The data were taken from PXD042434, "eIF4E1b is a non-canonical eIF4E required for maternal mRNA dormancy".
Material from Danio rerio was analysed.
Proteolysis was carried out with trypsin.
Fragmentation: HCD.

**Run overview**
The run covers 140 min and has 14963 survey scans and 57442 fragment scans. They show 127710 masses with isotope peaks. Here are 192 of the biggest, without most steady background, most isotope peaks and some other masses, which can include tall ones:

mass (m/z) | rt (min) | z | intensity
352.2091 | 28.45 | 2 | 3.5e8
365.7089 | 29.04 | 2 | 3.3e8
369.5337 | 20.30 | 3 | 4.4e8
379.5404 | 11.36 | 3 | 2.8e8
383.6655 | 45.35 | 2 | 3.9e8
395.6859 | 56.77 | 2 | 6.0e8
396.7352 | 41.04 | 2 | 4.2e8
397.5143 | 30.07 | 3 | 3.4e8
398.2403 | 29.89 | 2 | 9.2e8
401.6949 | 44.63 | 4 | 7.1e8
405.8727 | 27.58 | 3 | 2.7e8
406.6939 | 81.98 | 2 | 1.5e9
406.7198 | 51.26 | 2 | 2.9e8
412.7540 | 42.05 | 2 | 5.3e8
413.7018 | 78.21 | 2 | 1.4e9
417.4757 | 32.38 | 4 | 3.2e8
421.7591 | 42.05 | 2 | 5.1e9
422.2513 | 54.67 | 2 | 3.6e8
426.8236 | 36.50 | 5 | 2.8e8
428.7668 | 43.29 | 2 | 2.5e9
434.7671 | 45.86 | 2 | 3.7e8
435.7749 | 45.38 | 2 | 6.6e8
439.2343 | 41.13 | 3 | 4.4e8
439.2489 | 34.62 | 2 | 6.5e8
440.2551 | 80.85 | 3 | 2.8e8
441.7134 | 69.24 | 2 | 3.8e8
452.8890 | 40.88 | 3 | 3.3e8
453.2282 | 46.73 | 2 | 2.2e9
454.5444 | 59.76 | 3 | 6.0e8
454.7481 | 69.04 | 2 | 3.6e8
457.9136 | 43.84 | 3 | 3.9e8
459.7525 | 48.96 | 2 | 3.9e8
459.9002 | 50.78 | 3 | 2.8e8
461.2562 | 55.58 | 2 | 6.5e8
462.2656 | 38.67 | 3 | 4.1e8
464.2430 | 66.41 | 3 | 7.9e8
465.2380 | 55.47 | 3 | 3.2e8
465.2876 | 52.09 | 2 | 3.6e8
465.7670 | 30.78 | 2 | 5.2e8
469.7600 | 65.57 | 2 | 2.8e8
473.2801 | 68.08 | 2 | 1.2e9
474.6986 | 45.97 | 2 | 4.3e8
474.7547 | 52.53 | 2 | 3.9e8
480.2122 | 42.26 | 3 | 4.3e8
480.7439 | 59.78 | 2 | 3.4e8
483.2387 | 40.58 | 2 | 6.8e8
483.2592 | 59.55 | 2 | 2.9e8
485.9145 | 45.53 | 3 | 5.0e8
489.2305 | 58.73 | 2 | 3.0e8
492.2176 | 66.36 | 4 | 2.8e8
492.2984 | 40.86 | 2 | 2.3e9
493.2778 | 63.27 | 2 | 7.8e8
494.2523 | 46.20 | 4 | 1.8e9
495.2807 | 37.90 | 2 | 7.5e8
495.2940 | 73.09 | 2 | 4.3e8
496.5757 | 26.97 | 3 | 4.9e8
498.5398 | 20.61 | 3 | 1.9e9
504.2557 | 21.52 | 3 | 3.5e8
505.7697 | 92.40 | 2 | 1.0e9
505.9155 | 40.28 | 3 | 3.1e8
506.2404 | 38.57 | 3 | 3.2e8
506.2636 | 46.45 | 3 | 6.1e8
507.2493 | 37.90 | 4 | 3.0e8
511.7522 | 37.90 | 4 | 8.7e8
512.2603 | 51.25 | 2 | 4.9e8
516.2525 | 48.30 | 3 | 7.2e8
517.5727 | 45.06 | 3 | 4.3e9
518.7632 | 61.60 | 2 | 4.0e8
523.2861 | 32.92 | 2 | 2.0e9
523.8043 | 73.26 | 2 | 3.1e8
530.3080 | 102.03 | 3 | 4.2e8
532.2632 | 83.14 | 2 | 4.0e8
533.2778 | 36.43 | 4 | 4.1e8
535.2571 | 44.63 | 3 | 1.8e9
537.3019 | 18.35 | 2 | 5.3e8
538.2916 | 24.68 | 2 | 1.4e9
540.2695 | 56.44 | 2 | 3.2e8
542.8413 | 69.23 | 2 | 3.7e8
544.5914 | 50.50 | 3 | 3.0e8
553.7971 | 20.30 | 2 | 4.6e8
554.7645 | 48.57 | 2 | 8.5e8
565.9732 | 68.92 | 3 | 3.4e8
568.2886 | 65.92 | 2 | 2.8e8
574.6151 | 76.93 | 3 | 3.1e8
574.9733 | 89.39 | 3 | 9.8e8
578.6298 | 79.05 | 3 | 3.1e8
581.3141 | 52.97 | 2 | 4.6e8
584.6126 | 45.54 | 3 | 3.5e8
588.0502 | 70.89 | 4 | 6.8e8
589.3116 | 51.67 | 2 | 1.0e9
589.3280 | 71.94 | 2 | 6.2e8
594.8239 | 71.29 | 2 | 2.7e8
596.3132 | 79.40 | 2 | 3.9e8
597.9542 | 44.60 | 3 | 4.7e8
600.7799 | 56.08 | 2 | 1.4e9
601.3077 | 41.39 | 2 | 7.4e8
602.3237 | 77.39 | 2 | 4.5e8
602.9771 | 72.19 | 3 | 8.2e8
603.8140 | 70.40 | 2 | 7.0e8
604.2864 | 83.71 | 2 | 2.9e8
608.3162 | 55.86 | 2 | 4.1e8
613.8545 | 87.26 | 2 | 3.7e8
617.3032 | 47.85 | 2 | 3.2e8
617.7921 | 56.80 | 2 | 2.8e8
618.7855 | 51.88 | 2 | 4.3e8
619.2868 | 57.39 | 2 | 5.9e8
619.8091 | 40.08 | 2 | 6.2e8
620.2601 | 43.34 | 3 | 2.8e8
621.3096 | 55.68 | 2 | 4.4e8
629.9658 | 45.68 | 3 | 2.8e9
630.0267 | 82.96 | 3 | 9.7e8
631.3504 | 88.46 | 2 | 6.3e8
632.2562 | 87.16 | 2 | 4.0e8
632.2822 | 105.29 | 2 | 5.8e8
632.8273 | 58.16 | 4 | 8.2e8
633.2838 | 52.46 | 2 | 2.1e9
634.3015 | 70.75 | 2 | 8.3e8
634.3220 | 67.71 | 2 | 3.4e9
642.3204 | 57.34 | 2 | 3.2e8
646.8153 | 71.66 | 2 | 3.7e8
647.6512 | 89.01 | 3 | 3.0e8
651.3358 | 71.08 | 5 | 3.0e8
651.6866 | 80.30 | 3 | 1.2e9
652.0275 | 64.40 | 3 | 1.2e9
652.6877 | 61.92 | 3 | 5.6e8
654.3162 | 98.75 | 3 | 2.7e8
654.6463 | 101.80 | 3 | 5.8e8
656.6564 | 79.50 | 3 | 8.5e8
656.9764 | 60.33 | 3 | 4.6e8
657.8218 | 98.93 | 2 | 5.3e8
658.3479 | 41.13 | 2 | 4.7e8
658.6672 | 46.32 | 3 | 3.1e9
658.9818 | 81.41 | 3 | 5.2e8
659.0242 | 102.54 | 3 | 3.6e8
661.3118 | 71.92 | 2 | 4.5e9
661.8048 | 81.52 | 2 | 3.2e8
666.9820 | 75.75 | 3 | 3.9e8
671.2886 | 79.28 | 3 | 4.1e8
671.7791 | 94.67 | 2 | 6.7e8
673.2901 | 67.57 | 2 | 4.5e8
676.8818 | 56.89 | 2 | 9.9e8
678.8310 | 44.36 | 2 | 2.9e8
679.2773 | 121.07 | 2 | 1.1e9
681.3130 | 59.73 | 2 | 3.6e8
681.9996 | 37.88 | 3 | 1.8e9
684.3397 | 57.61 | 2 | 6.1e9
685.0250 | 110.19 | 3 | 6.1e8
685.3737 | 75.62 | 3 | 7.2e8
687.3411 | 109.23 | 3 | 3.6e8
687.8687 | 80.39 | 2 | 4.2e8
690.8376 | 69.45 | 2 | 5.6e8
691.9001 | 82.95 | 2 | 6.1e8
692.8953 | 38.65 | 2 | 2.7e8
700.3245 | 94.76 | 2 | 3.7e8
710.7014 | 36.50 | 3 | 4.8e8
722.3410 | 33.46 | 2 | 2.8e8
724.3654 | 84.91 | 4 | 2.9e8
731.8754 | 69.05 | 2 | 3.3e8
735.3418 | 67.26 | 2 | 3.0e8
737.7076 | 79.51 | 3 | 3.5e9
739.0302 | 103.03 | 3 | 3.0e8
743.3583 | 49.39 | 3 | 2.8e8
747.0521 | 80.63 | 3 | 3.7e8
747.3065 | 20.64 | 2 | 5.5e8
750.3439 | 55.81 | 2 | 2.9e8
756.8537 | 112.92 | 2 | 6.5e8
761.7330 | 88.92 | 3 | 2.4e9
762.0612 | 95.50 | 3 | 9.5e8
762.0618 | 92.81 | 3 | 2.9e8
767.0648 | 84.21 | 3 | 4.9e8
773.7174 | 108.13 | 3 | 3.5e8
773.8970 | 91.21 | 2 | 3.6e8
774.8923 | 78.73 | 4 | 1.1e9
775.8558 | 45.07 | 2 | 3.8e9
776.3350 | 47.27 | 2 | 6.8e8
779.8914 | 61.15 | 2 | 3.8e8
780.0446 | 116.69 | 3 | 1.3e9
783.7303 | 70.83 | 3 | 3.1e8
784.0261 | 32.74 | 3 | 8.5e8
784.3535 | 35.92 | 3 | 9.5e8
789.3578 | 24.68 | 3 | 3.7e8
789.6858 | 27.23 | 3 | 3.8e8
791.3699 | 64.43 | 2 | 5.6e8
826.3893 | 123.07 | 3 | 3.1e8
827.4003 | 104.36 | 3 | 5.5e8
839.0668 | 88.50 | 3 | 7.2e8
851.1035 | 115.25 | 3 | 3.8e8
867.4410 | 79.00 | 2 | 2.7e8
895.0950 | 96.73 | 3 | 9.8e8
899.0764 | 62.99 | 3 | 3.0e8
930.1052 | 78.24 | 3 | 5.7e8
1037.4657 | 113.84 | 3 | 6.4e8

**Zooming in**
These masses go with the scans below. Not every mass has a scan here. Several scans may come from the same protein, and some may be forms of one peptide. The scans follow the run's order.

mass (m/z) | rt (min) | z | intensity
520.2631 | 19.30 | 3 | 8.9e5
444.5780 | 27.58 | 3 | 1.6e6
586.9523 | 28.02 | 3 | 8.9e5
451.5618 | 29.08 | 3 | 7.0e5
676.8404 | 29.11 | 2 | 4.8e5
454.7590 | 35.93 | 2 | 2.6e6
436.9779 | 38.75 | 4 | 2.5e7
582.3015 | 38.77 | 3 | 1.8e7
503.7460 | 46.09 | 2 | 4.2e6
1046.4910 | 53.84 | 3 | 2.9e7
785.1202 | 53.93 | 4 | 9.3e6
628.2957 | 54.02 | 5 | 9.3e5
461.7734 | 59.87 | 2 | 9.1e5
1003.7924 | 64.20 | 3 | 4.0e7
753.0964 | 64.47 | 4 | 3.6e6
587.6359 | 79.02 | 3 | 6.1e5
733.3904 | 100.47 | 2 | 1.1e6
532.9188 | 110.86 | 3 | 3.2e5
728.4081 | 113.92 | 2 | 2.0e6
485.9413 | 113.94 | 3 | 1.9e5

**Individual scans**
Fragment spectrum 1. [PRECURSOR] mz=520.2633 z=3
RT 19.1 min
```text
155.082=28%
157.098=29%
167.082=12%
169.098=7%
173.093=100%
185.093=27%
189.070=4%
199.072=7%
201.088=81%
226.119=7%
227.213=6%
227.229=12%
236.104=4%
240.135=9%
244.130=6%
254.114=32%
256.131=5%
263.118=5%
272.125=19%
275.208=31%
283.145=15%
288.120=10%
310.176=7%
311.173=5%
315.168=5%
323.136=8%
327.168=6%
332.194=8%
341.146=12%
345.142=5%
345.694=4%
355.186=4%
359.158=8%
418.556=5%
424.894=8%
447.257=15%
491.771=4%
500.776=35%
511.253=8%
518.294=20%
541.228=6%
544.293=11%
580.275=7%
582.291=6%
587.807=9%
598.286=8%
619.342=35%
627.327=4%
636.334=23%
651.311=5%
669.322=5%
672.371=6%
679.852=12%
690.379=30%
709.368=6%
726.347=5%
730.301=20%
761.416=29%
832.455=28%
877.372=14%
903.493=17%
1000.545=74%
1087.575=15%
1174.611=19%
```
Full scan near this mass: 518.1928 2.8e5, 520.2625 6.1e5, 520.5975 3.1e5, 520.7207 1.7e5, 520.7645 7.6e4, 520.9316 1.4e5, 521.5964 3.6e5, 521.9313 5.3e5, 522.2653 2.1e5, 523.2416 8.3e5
Candidate sequences:
1) AESPSSPAAAATAGDKK, near certain
Source protein: Y-box-binding protein 1 (ybx1, B5DE31)
Fragment assignments:
a2+: 173.093
b2+: 201.088
y11+: 1000.545
y11++: 500.776
y6+: 619.342
internal SPS-H2O: 254.114
y2+: 275.208
y7+: 690.379
internal SP-CO: 157.098
y8+: 761.416
y9+: 832.455
internal SP: 185.093
y14++: 636.334
y5+: 518.294
y13+: 1174.611
internal SPS: 272.125
y10+: 903.493
y12+: 1087.575
y4+: 447.257
y15++: 679.852
internal SP-H2O: 167.082
y12++: 544.293
b3+: 288.120
internal PAA: 240.135
y13++: 587.807
internal PSSPAA: 511.253
internal SPSS: 359.158
internal PA: 169.098
y6++: 310.176
internal DK: 244.130
y7-H2O+: 672.371
internal SPAA: 327.168
b6-H2O+: 541.228
internal PAAA: 311.173
internal SPA: 256.131
internal TAGD: 345.142
internal AAAT: 315.168
y7++: 345.694
y11-H2O++: 491.771
y14-H2O++: 627.327

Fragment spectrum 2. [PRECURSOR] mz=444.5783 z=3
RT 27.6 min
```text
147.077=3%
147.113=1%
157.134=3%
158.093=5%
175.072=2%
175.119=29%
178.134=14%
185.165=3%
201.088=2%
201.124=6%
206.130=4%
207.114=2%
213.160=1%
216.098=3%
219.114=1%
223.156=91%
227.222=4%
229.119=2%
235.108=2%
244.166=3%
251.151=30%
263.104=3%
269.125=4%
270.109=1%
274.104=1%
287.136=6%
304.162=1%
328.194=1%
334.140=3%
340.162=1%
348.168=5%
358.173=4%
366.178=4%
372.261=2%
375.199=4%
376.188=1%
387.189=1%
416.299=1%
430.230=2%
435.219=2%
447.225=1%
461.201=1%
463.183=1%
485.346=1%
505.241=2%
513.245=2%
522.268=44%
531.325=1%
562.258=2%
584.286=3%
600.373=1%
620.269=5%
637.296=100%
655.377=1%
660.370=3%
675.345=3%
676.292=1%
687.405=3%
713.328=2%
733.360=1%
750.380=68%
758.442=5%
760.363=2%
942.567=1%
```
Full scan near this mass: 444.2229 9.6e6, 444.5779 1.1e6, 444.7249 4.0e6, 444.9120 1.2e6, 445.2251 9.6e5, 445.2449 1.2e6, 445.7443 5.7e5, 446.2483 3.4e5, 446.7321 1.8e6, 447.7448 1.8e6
Candidate sequences:
1) SSSQAIASDIKPK, very likely
Source protein: Replication factor C subunit 1 isoform X1 (rfc1, A0AC58J0Q5)
Fragment assignments:
y7+: 758.442
y2+: 244.166
y6+: 687.405
a2+: 147.077
b2+: 175.072
y3+: 372.261
y4+: 485.346
y5+: 600.373
b5+: 461.201
y9+: 942.567
y1+: 147.113
Another precursor seems to contribute: HIDFAER [z=2] - y1+ 175.119, b2+ 251.151, y2+ 304.162, b3+ 366.178, y3+ 375.199, b4+ 513.245, y4+ 522.268, b5+ 584.286, y5+ 637.296, b6+ 713.328, y6+ 750.380

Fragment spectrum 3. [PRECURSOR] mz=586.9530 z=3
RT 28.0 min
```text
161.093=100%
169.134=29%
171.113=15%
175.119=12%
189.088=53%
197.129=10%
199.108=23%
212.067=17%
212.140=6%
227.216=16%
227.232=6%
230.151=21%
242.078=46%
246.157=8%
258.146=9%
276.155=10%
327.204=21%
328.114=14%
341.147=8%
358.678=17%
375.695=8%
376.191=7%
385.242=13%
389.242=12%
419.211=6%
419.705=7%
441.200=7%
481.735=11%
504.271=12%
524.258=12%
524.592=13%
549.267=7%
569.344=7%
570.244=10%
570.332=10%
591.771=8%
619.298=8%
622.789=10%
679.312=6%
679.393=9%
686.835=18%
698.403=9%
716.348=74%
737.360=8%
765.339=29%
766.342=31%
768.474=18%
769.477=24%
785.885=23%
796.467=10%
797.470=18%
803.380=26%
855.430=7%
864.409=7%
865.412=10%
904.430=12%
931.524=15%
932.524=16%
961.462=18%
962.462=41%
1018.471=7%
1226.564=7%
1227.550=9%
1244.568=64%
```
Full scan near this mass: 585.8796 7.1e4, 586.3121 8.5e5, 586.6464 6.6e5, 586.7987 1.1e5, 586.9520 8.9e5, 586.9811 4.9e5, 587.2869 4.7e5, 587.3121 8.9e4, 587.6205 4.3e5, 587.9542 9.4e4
Candidate sequences:
1) TSPTKPENTSPDDLEK, near certain
Source protein: Replication factor C subunit 1 isoform X1 (rfc1, A0AC58J0Q5)
Fragment assignments:
a2+: 161.093
y6+: 716.348
y11+: 1244.568
b2+: 189.088
y7+: 803.380
y14++: 785.885
internal PT: 199.108
internal TK: 230.151
internal PTK: 327.204
y12++: 686.835
y6++: 358.678
internal PT-CO: 171.113
internal PDD: 328.114
y14+++ iso1: 524.592
y14+++: 524.258
y4+: 504.271
y3+: 389.242
y8+: 904.430
y11++: 622.789
internal PDDLE: 570.244
y2+: 276.155
y11-NH3+: 1227.550
b5++: 258.146
y13++: 737.360
y5+: 619.298
internal PEN: 341.147
b8-NH3++: 419.705
y9+: 1018.471
y11-H2O+: 1226.564
b8+: 855.430
internal PDDL: 441.200
internal TK-H2O: 212.140
b8-H2O++: 419.211
Another precursor seems to contribute: RKPEVSVPVSESSEAR [z=3] - y1+ 175.119, y2+ 246.157, y5+ 549.267, y7+ 765.339, b7+ 796.467, y8+ 864.409, y9+ 961.462

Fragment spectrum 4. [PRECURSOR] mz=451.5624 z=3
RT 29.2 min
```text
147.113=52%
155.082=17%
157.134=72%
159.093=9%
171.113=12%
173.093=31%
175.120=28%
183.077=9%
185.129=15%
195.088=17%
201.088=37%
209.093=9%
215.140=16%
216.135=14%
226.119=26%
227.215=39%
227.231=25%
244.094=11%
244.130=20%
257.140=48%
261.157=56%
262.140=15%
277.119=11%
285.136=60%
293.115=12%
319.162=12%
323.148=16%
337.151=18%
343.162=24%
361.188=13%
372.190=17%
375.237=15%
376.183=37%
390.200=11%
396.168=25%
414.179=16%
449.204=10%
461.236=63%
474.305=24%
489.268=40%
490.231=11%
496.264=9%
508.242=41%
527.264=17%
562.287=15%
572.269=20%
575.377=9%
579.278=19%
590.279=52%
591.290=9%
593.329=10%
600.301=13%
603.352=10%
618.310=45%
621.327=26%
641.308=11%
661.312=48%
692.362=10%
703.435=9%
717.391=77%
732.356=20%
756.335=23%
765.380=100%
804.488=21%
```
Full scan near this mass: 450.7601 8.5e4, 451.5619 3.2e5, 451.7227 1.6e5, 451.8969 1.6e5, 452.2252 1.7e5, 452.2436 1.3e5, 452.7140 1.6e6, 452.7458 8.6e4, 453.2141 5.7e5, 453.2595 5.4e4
Candidate sequences:
1) SKYEIAAEAENK, near certain
Source protein: Replication factor C subunit 1 isoform X1 (rfc1, A0AC58J0Q5)
Fragment assignments:
y4+: 461.236
y2+: 261.157
y1+: 147.113
y5+: 590.279
y6+: 661.312
b4+: 508.242
b5+: 621.327
internal AAEA: 343.162
y2-NH3+: 244.130
y5-H2O+: 572.269
y7+: 732.356
y3-H2O+: 372.190
b2+: 216.135
b3-H2O+: 361.188
b4-H2O+: 490.231
y3+: 390.200
b6+: 692.362
a5+: 593.329

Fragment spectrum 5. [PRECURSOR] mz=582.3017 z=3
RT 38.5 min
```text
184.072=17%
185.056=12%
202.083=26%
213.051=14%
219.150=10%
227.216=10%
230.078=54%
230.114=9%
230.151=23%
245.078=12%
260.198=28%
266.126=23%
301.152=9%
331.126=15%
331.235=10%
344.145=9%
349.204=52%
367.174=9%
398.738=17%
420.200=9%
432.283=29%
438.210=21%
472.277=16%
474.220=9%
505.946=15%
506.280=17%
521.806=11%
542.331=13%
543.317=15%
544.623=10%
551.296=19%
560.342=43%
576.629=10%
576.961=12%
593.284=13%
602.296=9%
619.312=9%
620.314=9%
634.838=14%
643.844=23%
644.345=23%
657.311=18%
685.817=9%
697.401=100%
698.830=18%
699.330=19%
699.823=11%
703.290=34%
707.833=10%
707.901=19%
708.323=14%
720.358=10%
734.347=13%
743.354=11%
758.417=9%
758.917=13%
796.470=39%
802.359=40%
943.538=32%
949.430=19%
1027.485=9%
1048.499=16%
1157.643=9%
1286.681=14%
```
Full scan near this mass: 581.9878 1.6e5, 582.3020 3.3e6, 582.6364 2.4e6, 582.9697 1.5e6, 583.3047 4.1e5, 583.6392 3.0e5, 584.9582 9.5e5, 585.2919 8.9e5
Candidate sequences:
1) NDTKEDVFVHQTAIK, near certain
Source protein: Y-box-binding protein 1 (ybx1, B5DE31)
Fragment assignments:
y6+: 697.401
b2+: 230.078
y6++: 349.204
y5+: 560.342
b7+: 802.359
y7+: 796.470
b6+: 703.290
y8+: 943.538
y4+: 432.283
y2+: 260.198
a2+: 202.083
internal HQ: 266.126
internal TK: 230.151
y11++ iso1: 644.345
y11++: 643.844
internal HQTA: 438.210
b8+: 949.430
b12-H2O++ iso1: 699.330
b12-H2O++: 698.830
b11++: 657.311
y13+++ iso1: 506.280
y7++: 398.738
b9+: 1048.499
y8++: 472.277
b3+: 331.126
y13+++: 505.946
y5-NH3+: 543.317
y11+: 1286.681
y11-H2O++: 634.838
b2-NH3+: 213.051
y5-H2O+: 542.331
b10++: 593.284
b13-H2O++: 734.347
y13++ iso1: 758.917
precursor-NH3+++ iso1: 576.961
internal ED: 245.078
b13++: 743.354
y9++: 521.806
precursor-NH3+++: 576.629
y3+: 331.235
b12++: 707.833
y10+: 1157.643
internal EDV: 344.145
b4++: 230.114
internal HQT: 367.174
internal DTKE: 474.220
y13++: 758.417
internal QTA: 301.152

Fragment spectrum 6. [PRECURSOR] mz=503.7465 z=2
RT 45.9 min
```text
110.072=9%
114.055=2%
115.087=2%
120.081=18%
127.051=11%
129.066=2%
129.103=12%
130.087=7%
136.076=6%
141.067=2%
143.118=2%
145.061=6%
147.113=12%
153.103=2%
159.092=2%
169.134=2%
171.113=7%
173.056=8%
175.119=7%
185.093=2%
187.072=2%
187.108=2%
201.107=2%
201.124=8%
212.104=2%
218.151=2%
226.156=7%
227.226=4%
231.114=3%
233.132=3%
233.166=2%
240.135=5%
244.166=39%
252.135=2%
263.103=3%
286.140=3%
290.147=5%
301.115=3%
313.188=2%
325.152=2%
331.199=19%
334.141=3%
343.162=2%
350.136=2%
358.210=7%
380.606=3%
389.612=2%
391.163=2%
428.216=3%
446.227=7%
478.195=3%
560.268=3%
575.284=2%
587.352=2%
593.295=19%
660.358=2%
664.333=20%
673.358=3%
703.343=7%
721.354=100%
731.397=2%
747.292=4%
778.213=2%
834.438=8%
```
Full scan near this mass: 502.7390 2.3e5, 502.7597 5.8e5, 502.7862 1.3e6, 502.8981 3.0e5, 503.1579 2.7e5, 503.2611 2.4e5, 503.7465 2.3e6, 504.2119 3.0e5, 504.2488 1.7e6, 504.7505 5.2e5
Candidate sequences:
1) DGLGADAM(+15.99)IK, near certain
Source protein: Replication factor C subunit 1 isoform X1 (rfc1, A0AC58J0Q5)
Fragment assignments:
y7+: 721.354
y6+: 664.333
y5+: 593.295
y1+: 147.113
y1-H2O+: 129.103
b2+: 173.056
y8+: 834.438
y7-H2O+: 703.343
internal GL: 171.113
y1-NH3+: 130.087
y9++: 446.227
a2+: 145.061
b8+: 747.292
b3+: 286.140
internal GA: 129.066
internal GL-CO: 143.118
b4+: 343.162
b4-H2O+: 325.152
y5-H2O+: 575.284
internal AD: 187.072

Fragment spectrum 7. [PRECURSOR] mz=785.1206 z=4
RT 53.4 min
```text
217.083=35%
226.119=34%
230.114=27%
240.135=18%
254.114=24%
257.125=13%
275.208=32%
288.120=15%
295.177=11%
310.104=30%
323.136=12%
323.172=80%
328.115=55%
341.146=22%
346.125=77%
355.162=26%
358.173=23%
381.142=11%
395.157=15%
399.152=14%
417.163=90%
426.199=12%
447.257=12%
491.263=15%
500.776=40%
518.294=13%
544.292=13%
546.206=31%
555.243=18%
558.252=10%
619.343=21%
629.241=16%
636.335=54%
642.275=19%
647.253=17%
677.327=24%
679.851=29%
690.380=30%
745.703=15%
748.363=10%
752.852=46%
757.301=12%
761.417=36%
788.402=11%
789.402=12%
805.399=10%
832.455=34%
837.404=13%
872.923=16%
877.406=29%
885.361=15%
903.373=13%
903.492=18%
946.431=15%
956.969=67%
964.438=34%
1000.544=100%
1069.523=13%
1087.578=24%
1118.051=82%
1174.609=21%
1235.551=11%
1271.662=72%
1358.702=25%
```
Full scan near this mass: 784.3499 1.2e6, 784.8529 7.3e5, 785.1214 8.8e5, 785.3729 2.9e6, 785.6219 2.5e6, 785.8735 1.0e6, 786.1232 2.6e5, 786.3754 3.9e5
Compared with scan 1, this peptide measures about 1578.69 Da heavier. Shared peaks include scan 1's y10+, y11+, y11++, y12+, y12++, y13+, y14++ and y15++.
Candidate sequences:
1) (+42.01)-SSEAETQQPPQPAADAESPSSPAAAATAGDKK, near certain
Source protein: Y-box-binding protein 1 (ybx1, B5DE31)
Fragment assignments:
y11+: 1000.544
b4+: 417.163
y24++: 1118.051
internal QPP: 323.172
b3+: 346.125
y14+: 1271.662
y21++: 956.969
b3-H2O+: 328.115
y14++: 636.335
y11++: 500.776
y8+: 761.417
b2+: 217.083
internal QP: 226.119
y9+: 832.455
y2+: 275.208
b5+: 546.206
y7+: 690.380
y15++: 679.851
internal TQ: 230.114
internal PAAD: 355.162
y15+: 1358.702
y12+: 1087.578
internal TQQ: 358.173
y6+: 619.343
y13+: 1174.609
internal PAADAE: 555.243
internal PAA: 240.135
y10+: 903.492
b6+: 647.253
b6-H2O+: 629.241
y19++: 872.923
y24+++: 745.703
b8-H2O+: 885.361
internal SEA: 288.120
internal PPQPA: 491.263
b4-H2O+: 399.152
y23++: 1069.523
y5+: 518.294
internal QQ: 257.125
y12++: 544.292
y18++: 837.404
b8+: 903.373
y4+: 447.257
internal PAADA: 426.199
b7-H2O+: 757.301

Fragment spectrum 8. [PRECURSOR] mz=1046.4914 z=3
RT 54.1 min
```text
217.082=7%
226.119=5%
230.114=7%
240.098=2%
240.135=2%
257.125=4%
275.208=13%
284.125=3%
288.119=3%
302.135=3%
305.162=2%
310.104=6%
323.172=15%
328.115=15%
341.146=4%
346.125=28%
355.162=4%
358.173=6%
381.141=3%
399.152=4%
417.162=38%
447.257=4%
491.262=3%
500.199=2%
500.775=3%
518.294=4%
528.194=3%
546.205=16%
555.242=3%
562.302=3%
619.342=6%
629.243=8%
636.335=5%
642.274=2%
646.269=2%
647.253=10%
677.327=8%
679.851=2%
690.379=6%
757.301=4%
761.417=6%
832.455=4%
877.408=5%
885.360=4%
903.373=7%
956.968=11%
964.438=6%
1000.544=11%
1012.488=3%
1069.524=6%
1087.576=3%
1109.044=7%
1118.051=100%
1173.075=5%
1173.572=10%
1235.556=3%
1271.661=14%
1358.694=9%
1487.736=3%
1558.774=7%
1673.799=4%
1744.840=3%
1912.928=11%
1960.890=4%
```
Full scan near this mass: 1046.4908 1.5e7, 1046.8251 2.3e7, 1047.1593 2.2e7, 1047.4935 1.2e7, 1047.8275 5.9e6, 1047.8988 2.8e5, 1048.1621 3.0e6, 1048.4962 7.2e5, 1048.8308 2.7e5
The same neutral mass as scan 7, in a different charge state. The peaks in common include scan 7's y12+, y14+, y14++, y15+, y15++, y21++, y23++ and y24++.
Candidate sequences:
1) (+42.01)-SSEAETQQPPQPAADAESPSSPAAAATAGDKK, near certain
Source protein: Y-box-binding protein 1 (ybx1, B5DE31)
Fragment assignments:
y24++: 1118.051
b4+: 417.162
b3+: 346.125
b5+: 546.205
b3-H2O+: 328.115
internal QPP: 323.172
y14+: 1271.661
y2+: 275.208
y21++: 956.968
y11+: 1000.544
y21+: 1912.928
y25-NH3++: 1173.572
b6+: 647.253
y15+: 1358.694
b6-H2O+: 629.243
y17+: 1558.774
internal TQ: 230.114
b8+: 903.373
y24-H2O++: 1109.044
b2+: 217.082
y7+: 690.379
internal TQQ: 358.173
y6+: 619.342
y23++: 1069.524
y8+: 761.417
internal QP: 226.119
y25-H2O++: 1173.075
y14++: 636.335
b4-H2O+: 399.152
y5+: 518.294
b7-H2O+: 757.301
internal PAAD: 355.162
y9+: 832.455
y18+: 1673.799
internal QQ: 257.125
y4+: 447.257
b8-H2O+: 885.360
internal SEA: 288.119
y16+: 1487.736
internal PPQPAA: 562.302
internal AET: 302.135
y19+: 1744.840
y22-NH3++: 1012.488
y12+: 1087.576
internal PPQPA: 491.262
internal AET-H2O: 284.125
b5-H2O+: 528.194
y11++: 500.775
internal PAADAE: 555.242
y15++: 679.851
internal PAA: 240.135

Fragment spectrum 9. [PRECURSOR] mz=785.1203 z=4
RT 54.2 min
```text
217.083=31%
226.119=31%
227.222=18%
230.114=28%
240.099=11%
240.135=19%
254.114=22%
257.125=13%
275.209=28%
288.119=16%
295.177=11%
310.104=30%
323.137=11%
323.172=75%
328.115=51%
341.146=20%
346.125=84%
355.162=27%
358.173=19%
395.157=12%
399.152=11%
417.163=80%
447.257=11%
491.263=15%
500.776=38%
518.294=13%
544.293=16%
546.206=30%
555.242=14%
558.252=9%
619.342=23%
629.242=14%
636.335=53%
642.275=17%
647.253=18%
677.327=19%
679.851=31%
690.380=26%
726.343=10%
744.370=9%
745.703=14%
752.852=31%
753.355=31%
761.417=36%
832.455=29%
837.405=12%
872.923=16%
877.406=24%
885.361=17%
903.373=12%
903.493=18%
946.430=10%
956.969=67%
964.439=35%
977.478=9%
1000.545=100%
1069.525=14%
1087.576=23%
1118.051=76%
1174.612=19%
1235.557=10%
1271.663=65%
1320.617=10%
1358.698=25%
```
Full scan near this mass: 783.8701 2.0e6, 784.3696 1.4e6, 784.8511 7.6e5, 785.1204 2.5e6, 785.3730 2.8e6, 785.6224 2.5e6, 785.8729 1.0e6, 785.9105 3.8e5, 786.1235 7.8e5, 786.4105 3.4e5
Same neutral mass as scan 8, at another charge and at about the same time. The peaks in common include that scan's y12+, y14+, y14++, y15+, y15++, y21++, y23++ and y24++.
Candidate sequences:
1) (+42.01)-SSEAETQQPPQPAADAESPSSPAAAATAGDKK, near certain
Source protein: Y-box-binding protein 1 (ybx1, B5DE31)
Fragment assignments:
y11+: 1000.545
b3+: 346.125
b4+: 417.163
y24++: 1118.051
internal QPP: 323.172
y21++: 956.969
y14+: 1271.663
y14++: 636.335
b3-H2O+: 328.115
y11++: 500.776
y8+: 761.417
b2+: 217.083
internal QP: 226.119
y15++: 679.851
b5+: 546.206
y9+: 832.455
internal TQ: 230.114
y2+: 275.209
internal PAAD: 355.162
y7+: 690.380
y15+: 1358.698
y12+: 1087.576
y6+: 619.342
y13+: 1174.612
internal TQQ: 358.173
internal PAA: 240.135
b6+: 647.253
y10+: 903.493
b8-H2O+: 885.361
internal SEA: 288.119
y12++: 544.293
y19++: 872.923
internal PPQPA: 491.263
y23++: 1069.525
y24+++: 745.703
internal PAADAE: 555.242
b6-H2O+: 629.242
internal QQ: 257.125
y5+: 518.294
b8+: 903.373
y18++: 837.405
b4-H2O+: 399.152
y4+: 447.257
y16++: 744.370

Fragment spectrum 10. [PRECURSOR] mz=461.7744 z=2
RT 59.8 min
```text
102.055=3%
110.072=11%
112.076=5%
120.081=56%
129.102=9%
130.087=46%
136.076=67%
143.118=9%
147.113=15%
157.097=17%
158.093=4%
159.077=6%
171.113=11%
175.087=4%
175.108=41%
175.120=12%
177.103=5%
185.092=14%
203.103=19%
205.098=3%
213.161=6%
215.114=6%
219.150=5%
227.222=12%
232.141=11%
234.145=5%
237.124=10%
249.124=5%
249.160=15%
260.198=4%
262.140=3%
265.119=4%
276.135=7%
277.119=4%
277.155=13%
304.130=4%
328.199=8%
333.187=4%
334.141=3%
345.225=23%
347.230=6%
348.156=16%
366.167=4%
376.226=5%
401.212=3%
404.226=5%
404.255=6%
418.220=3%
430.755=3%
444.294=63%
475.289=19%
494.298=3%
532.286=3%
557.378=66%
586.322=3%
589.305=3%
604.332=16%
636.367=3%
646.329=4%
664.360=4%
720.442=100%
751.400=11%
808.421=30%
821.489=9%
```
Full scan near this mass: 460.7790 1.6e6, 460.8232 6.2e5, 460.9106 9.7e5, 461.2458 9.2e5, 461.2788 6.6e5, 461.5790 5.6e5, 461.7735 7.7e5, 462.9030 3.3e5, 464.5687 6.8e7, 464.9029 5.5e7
Candidate sequences:
1) TTYLVLGR, near certain
Source protein: Replication factor C subunit 1 isoform X1 (rfc1, A0AC58J0Q5)
Fragment assignments:
y6+: 720.442
imm Y: 136.076
y5+: 557.378
y4+: 444.294
a2+: 175.108
y3+: 345.225
b2+: 203.103
b3-H2O+: 348.156
internal YL-CO: 249.160
b2-H2O+: 185.092
internal YL: 277.155
y1+: 175.120
y2+: 232.141
internal TY-CO: 237.124
y7+: 821.489
y3-NH3+: 328.199
internal LV: 213.161
y2-NH3+: 215.114
internal YLV: 376.226
internal TY: 265.119
y1-NH3+: 158.093
b3+: 366.167
Another precursor seems to contribute: LGFEAGSIK [z=2] - y1+ 147.113, b2+ 171.113, y2+ 260.198, y3+ 347.230, y5+ 475.289, y6+ 604.332, y7+ 751.400, y8+ 808.421

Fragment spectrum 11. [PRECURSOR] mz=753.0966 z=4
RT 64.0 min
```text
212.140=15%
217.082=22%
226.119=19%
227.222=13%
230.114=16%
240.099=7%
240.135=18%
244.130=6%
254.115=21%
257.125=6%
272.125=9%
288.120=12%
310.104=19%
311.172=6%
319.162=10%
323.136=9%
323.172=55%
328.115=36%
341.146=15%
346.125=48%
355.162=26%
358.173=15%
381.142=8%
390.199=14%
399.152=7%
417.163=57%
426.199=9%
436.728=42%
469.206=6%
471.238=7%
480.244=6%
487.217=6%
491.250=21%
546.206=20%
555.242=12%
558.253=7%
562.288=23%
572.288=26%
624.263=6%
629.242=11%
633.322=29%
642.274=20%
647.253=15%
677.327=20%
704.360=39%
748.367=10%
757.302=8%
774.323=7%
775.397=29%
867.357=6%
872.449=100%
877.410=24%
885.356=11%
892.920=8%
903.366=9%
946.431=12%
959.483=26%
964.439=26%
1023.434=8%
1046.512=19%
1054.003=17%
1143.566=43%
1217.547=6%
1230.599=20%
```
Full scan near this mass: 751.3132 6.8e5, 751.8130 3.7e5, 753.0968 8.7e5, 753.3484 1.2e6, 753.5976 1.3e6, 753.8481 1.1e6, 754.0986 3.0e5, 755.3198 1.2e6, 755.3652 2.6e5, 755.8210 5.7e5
Against scan 9, this peptide measures about 128.09 Da lighter. The peaks in common include scan 9's b2+, b3+, b4+, b5+, b6+ and b8+. Shifted by that mass: that scan's y4+ to 319.162 (y3+ here), y5+ to 390.199 (y4+ here), y6+ to 491.250 (y5+ here), y7+ to 562.288 (y6+ here), y8+ to 633.322 (y7+ here).
Candidate sequences:
1) (+42.01)-SSEAETQQPPQPAADAESPSSPAAAATAGDK, near certain
Source protein: Y-box-binding protein 1 (ybx1, B5DE31)
Fragment assignments:
y10+: 872.449
b4+: 417.163
internal QPP: 323.172
b3+: 346.125
y13+: 1143.566
y10++: 436.728
y8+: 704.360
b3-H2O+: 328.115
y9+: 775.397
y7+: 633.322
y13++: 572.288
y11+: 959.483
internal PAAD: 355.162
y6+: 562.288
b2+: 217.082
internal SPS-H2O: 254.115
y5+: 491.250
b5+: 546.206
y14+: 1230.599
y12+: 1046.512
internal QP: 226.119
internal PAA: 240.135
y23++: 1054.003
internal TQ: 230.114
internal TQQ: 358.173
b6+: 647.253
y4+: 390.199
internal PAADAE: 555.242
internal SEA: 288.120
b8-H2O+: 885.356
b6-H2O+: 629.242
y3+: 319.162
internal SPS: 272.125
b8+: 903.366
internal PAADA: 426.199
b7-H2O+: 757.302
y20++: 892.920
b4-H2O+: 399.152
y11-H2O++: 471.238
internal ETQQ: 487.217
y11++: 480.244
internal QQ: 257.125
internal PAAA: 311.172
y2-H2O+: 244.130

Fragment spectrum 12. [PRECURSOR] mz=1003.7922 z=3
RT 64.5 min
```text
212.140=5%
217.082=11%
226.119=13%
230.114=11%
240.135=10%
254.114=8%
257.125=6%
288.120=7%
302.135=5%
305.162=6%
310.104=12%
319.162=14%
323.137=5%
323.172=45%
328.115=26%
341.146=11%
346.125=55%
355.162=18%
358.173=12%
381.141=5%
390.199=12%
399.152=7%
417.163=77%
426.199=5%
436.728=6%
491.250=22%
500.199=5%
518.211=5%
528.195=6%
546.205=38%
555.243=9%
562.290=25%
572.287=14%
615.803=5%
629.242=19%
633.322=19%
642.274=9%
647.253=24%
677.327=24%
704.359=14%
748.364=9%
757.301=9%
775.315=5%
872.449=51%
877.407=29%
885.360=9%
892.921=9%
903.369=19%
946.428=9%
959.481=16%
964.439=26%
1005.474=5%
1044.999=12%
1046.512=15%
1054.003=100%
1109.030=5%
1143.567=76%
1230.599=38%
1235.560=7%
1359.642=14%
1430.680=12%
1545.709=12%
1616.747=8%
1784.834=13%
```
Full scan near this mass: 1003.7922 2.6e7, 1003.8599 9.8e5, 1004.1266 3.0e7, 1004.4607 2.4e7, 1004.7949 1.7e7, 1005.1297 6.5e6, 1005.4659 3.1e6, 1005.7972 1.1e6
Same neutral mass as scan 11, in a different charge state. Recurring here: scan 11's y10++, y11+, y12+, y13+, y13++, y14+, y20++ and y23++.
Candidate sequences:
1) (+42.01)-SSEAETQQPPQPAADAESPSSPAAAATAGDK, near certain
Source protein: Y-box-binding protein 1 (ybx1, B5DE31)
Fragment assignments:
y23++: 1054.003
b4+: 417.163
y13+: 1143.567
b3+: 346.125
y10+: 872.449
internal QPP: 323.172
b5+: 546.205
y14+: 1230.599
b3-H2O+: 328.115
y6+: 562.290
b6+: 647.253
y5+: 491.250
b6-H2O+: 629.242
y7+: 633.322
b8+: 903.369
internal PAAD: 355.162
y11+: 959.481
y12+: 1046.512
y15+: 1359.642
y3+: 319.162
y8+: 704.359
y13++: 572.287
y20+: 1784.834
internal QP: 226.119
internal TQQ: 358.173
y17+: 1545.709
y4+: 390.199
y16+: 1430.680
y23-H2O++: 1044.999
internal TQ: 230.114
b2+: 217.082
internal PAA: 240.135
internal PAADAE: 555.243
y20++: 892.921
b8-H2O+: 885.360
b7-H2O+: 757.301
y18+: 1616.747
internal SEA: 288.120
b4-H2O+: 399.152
internal QQ: 257.125
b5-H2O+: 528.195
y10++: 436.728
y22++: 1005.474
a5+: 518.211
y14++: 615.803
internal PAADA: 426.199
b7+: 775.315
y3-NH3+: 302.135
y24-H2O++: 1109.030

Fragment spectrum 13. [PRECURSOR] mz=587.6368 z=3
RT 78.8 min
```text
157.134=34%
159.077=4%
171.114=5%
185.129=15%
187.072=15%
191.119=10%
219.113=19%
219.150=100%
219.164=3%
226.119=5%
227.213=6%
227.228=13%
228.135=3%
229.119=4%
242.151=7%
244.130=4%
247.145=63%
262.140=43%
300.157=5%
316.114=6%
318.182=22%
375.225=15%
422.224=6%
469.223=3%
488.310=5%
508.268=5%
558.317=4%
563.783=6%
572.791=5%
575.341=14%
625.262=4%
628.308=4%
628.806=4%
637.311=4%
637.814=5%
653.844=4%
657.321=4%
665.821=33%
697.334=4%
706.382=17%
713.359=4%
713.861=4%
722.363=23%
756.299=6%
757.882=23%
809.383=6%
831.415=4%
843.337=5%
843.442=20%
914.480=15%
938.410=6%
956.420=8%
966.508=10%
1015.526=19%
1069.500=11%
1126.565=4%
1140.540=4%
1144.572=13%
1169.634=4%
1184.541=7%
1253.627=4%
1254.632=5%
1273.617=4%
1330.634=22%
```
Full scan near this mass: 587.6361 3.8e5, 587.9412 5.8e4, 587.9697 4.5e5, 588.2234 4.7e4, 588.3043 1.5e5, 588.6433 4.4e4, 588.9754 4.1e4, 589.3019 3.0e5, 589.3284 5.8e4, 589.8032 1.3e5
Candidate sequences:
1) VFALGEETAHMSLIDK, near certain
Source protein: Replication factor C subunit 1 isoform X1 (rfc1, A0AC58J0Q5)
Fragment assignments:
a2+: 219.150
b2+: 247.145
y2+: 262.140
internal AL-CO: 157.134
y12++: 665.821
y13++: 722.363
y14++: 757.882
y12+: 1330.634
b3+: 318.182
y7+: 843.442
internal FA: 219.113
y9+: 1015.526
y6+: 706.382
internal GE: 187.072
y3+: 375.225
internal AL: 185.129
y8+: 914.480
y5+: 575.341
y10+: 1144.572
internal FA-CO: 191.119
internal ALG: 242.151
internal GEE: 316.114
y10-H2O++: 563.783
y7++: 422.224
internal LGE: 300.157
y4+: 488.310
y11++ iso1: 637.814
internal LG: 171.114
y10++: 572.791
y9++: 508.268
y11-H2O++ iso1: 628.806
y5-NH3+: 558.317
y13-H2O++ iso1: 713.861
y13-H2O++: 713.359
internal GE-CO: 159.077
y11++: 637.311
internal ID: 229.119
y2-H2O+: 244.130
y15++: 831.415
y10-H2O+: 1126.565
y11-H2O++: 628.308
y11+: 1273.617
internal HMSL: 469.223

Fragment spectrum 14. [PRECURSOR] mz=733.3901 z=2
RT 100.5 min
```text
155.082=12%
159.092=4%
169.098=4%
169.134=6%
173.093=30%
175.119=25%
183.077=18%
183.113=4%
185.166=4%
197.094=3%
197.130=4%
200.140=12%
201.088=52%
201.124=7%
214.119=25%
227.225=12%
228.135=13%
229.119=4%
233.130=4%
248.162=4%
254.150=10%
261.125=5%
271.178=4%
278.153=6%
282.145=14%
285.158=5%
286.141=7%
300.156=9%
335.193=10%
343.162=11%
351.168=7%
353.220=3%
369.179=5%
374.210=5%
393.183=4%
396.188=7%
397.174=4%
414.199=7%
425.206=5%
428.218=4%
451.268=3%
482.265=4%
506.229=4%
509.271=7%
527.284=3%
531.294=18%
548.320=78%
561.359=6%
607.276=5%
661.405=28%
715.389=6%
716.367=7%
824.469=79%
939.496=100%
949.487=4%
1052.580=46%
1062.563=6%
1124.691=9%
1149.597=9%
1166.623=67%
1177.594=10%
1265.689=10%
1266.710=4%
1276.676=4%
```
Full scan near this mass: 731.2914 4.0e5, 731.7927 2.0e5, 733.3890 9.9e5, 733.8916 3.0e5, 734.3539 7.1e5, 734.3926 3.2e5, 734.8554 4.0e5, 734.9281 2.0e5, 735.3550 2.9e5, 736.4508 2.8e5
Candidate sequences:
1) EAVNLDYLPYLR, near certain
Source protein: Replication factor C subunit 1 isoform X1 (rfc1, A0AC58J0Q5)
Fragment assignments:
y7+: 939.496
y6+: 824.469
y4+: 548.320
y9+: 1166.623
b2+: 201.088
y8+: 1052.580
a2+: 173.093
y5+: 661.405
internal VN: 214.119
y1+: 175.119
b2-H2O+: 183.077
y4-NH3+: 531.294
b3-H2O+: 282.145
internal NL: 228.135
internal NL-CO: 200.140
internal NLD: 343.162
y10+: 1265.689
y9-NH3+: 1149.597
b3+: 300.156
internal LD-CO: 201.124
b5-H2O+: 509.271
b4+: 414.199
b4-H2O+: 396.188
internal PY: 261.125
internal YLP: 374.210
internal AVN: 285.158
internal LD: 229.119
b4-NH3+: 397.174
y2-NH3+: 271.178
internal PY-CO: 233.130
internal NLDY: 506.229
b5+: 527.284
y3+: 451.268

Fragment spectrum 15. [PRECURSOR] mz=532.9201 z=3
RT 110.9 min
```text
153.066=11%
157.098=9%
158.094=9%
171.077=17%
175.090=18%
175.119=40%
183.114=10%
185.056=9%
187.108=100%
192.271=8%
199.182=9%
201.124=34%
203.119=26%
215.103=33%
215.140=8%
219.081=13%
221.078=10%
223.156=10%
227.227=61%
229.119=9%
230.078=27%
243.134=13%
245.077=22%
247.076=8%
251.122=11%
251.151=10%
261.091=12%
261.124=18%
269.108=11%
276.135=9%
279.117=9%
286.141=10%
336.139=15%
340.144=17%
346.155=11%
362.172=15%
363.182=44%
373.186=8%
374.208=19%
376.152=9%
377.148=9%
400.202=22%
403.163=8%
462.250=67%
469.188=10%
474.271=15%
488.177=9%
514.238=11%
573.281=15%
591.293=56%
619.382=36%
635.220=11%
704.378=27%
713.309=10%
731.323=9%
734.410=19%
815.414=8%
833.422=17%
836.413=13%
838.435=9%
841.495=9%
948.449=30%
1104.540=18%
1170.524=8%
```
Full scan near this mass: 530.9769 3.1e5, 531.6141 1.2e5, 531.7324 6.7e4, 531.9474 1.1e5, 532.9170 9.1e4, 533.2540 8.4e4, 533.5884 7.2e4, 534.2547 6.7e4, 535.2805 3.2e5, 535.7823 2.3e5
Candidate sequences: no peptide assigned

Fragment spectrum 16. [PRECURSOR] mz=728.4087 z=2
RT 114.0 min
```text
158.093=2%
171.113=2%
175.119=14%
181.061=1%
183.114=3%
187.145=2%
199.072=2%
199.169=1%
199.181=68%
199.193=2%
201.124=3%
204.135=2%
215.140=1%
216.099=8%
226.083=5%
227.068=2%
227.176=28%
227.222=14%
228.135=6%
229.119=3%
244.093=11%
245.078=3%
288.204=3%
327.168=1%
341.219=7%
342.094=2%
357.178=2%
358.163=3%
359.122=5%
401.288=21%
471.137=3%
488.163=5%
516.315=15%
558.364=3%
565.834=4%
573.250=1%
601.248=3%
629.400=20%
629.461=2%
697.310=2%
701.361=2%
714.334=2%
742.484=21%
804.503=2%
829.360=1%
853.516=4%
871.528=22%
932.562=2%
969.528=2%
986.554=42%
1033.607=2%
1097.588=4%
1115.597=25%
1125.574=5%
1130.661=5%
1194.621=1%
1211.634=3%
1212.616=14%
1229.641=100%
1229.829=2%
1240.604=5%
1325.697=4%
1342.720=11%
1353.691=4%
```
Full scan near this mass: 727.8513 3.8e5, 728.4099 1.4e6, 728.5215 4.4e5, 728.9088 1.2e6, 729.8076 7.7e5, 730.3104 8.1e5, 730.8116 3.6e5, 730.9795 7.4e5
Candidate sequences:
1) IINEDELLDLIR, near certain
Source protein: Replication factor C subunit 1 isoform X1 (rfc1, A0AC58J0Q5)
Fragment assignments:
y10+: 1229.641
a2+: 199.181
y8+: 986.554
b2+: 227.176
y9+: 1115.597
y7+: 871.528
y3+: 401.288
y6+: 742.484
y5+: 629.400
y4+: 516.315
y1+: 175.119
y10-NH3+: 1212.616
internal NE: 244.093
y11+: 1342.720
internal NE-CO: 216.099
b3+: 341.219
internal IN: 228.135
internal NED: 359.122
internal NEDE: 488.163
internal NE-H2O: 226.083
y9-H2O+: 1097.588
y7-H2O+: 853.516
y11-NH3+: 1325.697
y2+: 288.204
internal LD-CO: 201.124
internal DEL: 358.163
internal ED: 245.078
y10-H2O+: 1211.634
internal LD: 229.119
y8-NH3+: 969.528
internal INE: 357.178
b6-NH3+: 697.310
b6+: 714.334
internal ED-H2O: 227.068
y1-NH3+: 158.093

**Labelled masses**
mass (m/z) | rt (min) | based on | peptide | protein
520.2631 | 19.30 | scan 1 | AESPSSPAAAATAGDKK | ybx1
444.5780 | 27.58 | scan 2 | SSSQAIASDIKPK | rfc1
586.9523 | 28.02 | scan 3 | TSPTKPENTSPDDLEK | rfc1
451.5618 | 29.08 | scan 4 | SKYEIAAEAENK | rfc1
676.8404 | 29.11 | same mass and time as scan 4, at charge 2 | SKYEIAAEAENK | rfc1
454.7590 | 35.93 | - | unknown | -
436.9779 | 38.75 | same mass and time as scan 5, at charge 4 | NDTKEDVFVHQTAIK | ybx1
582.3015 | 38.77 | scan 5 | NDTKEDVFVHQTAIK | ybx1
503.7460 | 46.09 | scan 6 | DGLGADAM(+15.99)IK | rfc1
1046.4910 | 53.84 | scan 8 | (+42.01)-SSEAETQQPPQPAADAESPSSPAAAATAGDKK | ybx1
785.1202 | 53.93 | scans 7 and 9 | (+42.01)-SSEAETQQPPQPAADAESPSSPAAAATAGDKK | ybx1
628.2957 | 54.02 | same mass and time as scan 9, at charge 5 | (+42.01)-SSEAETQQPPQPAADAESPSSPAAAATAGDKK | ybx1
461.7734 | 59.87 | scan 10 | TTYLVLGR | rfc1
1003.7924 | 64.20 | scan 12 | (+42.01)-SSEAETQQPPQPAADAESPSSPAAAATAGDK | ybx1
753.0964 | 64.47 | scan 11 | (+42.01)-SSEAETQQPPQPAADAESPSSPAAAATAGDK | ybx1
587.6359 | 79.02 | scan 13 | VFALGEETAHMSLIDK | rfc1
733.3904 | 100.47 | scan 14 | EAVNLDYLPYLR | rfc1
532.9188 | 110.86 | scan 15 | unknown | -
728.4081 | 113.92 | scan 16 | IINEDELLDLIR | rfc1
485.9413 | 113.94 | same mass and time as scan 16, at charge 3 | IINEDELLDLIR | rfc1

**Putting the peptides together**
- Scans 1, 5, 7, 8, 9, 11 and 12: 4 peptides of Y-box-binding protein 1 (ybx1, B5DE31). These scans cover residues 2-33 and 58-72 of its 310 residues.
- Scans 2, 3, 4, 6, 10, 13, 14 and 16: 8 peptides of Replication factor C subunit 1 isoform X1 (rfc1, A0AC58J0Q5). These scans cover residues 258-270, 356-371, 442-449, 466-477, 484-495, 848-863, 985-996 and 1102-1111 of its 1148 residues.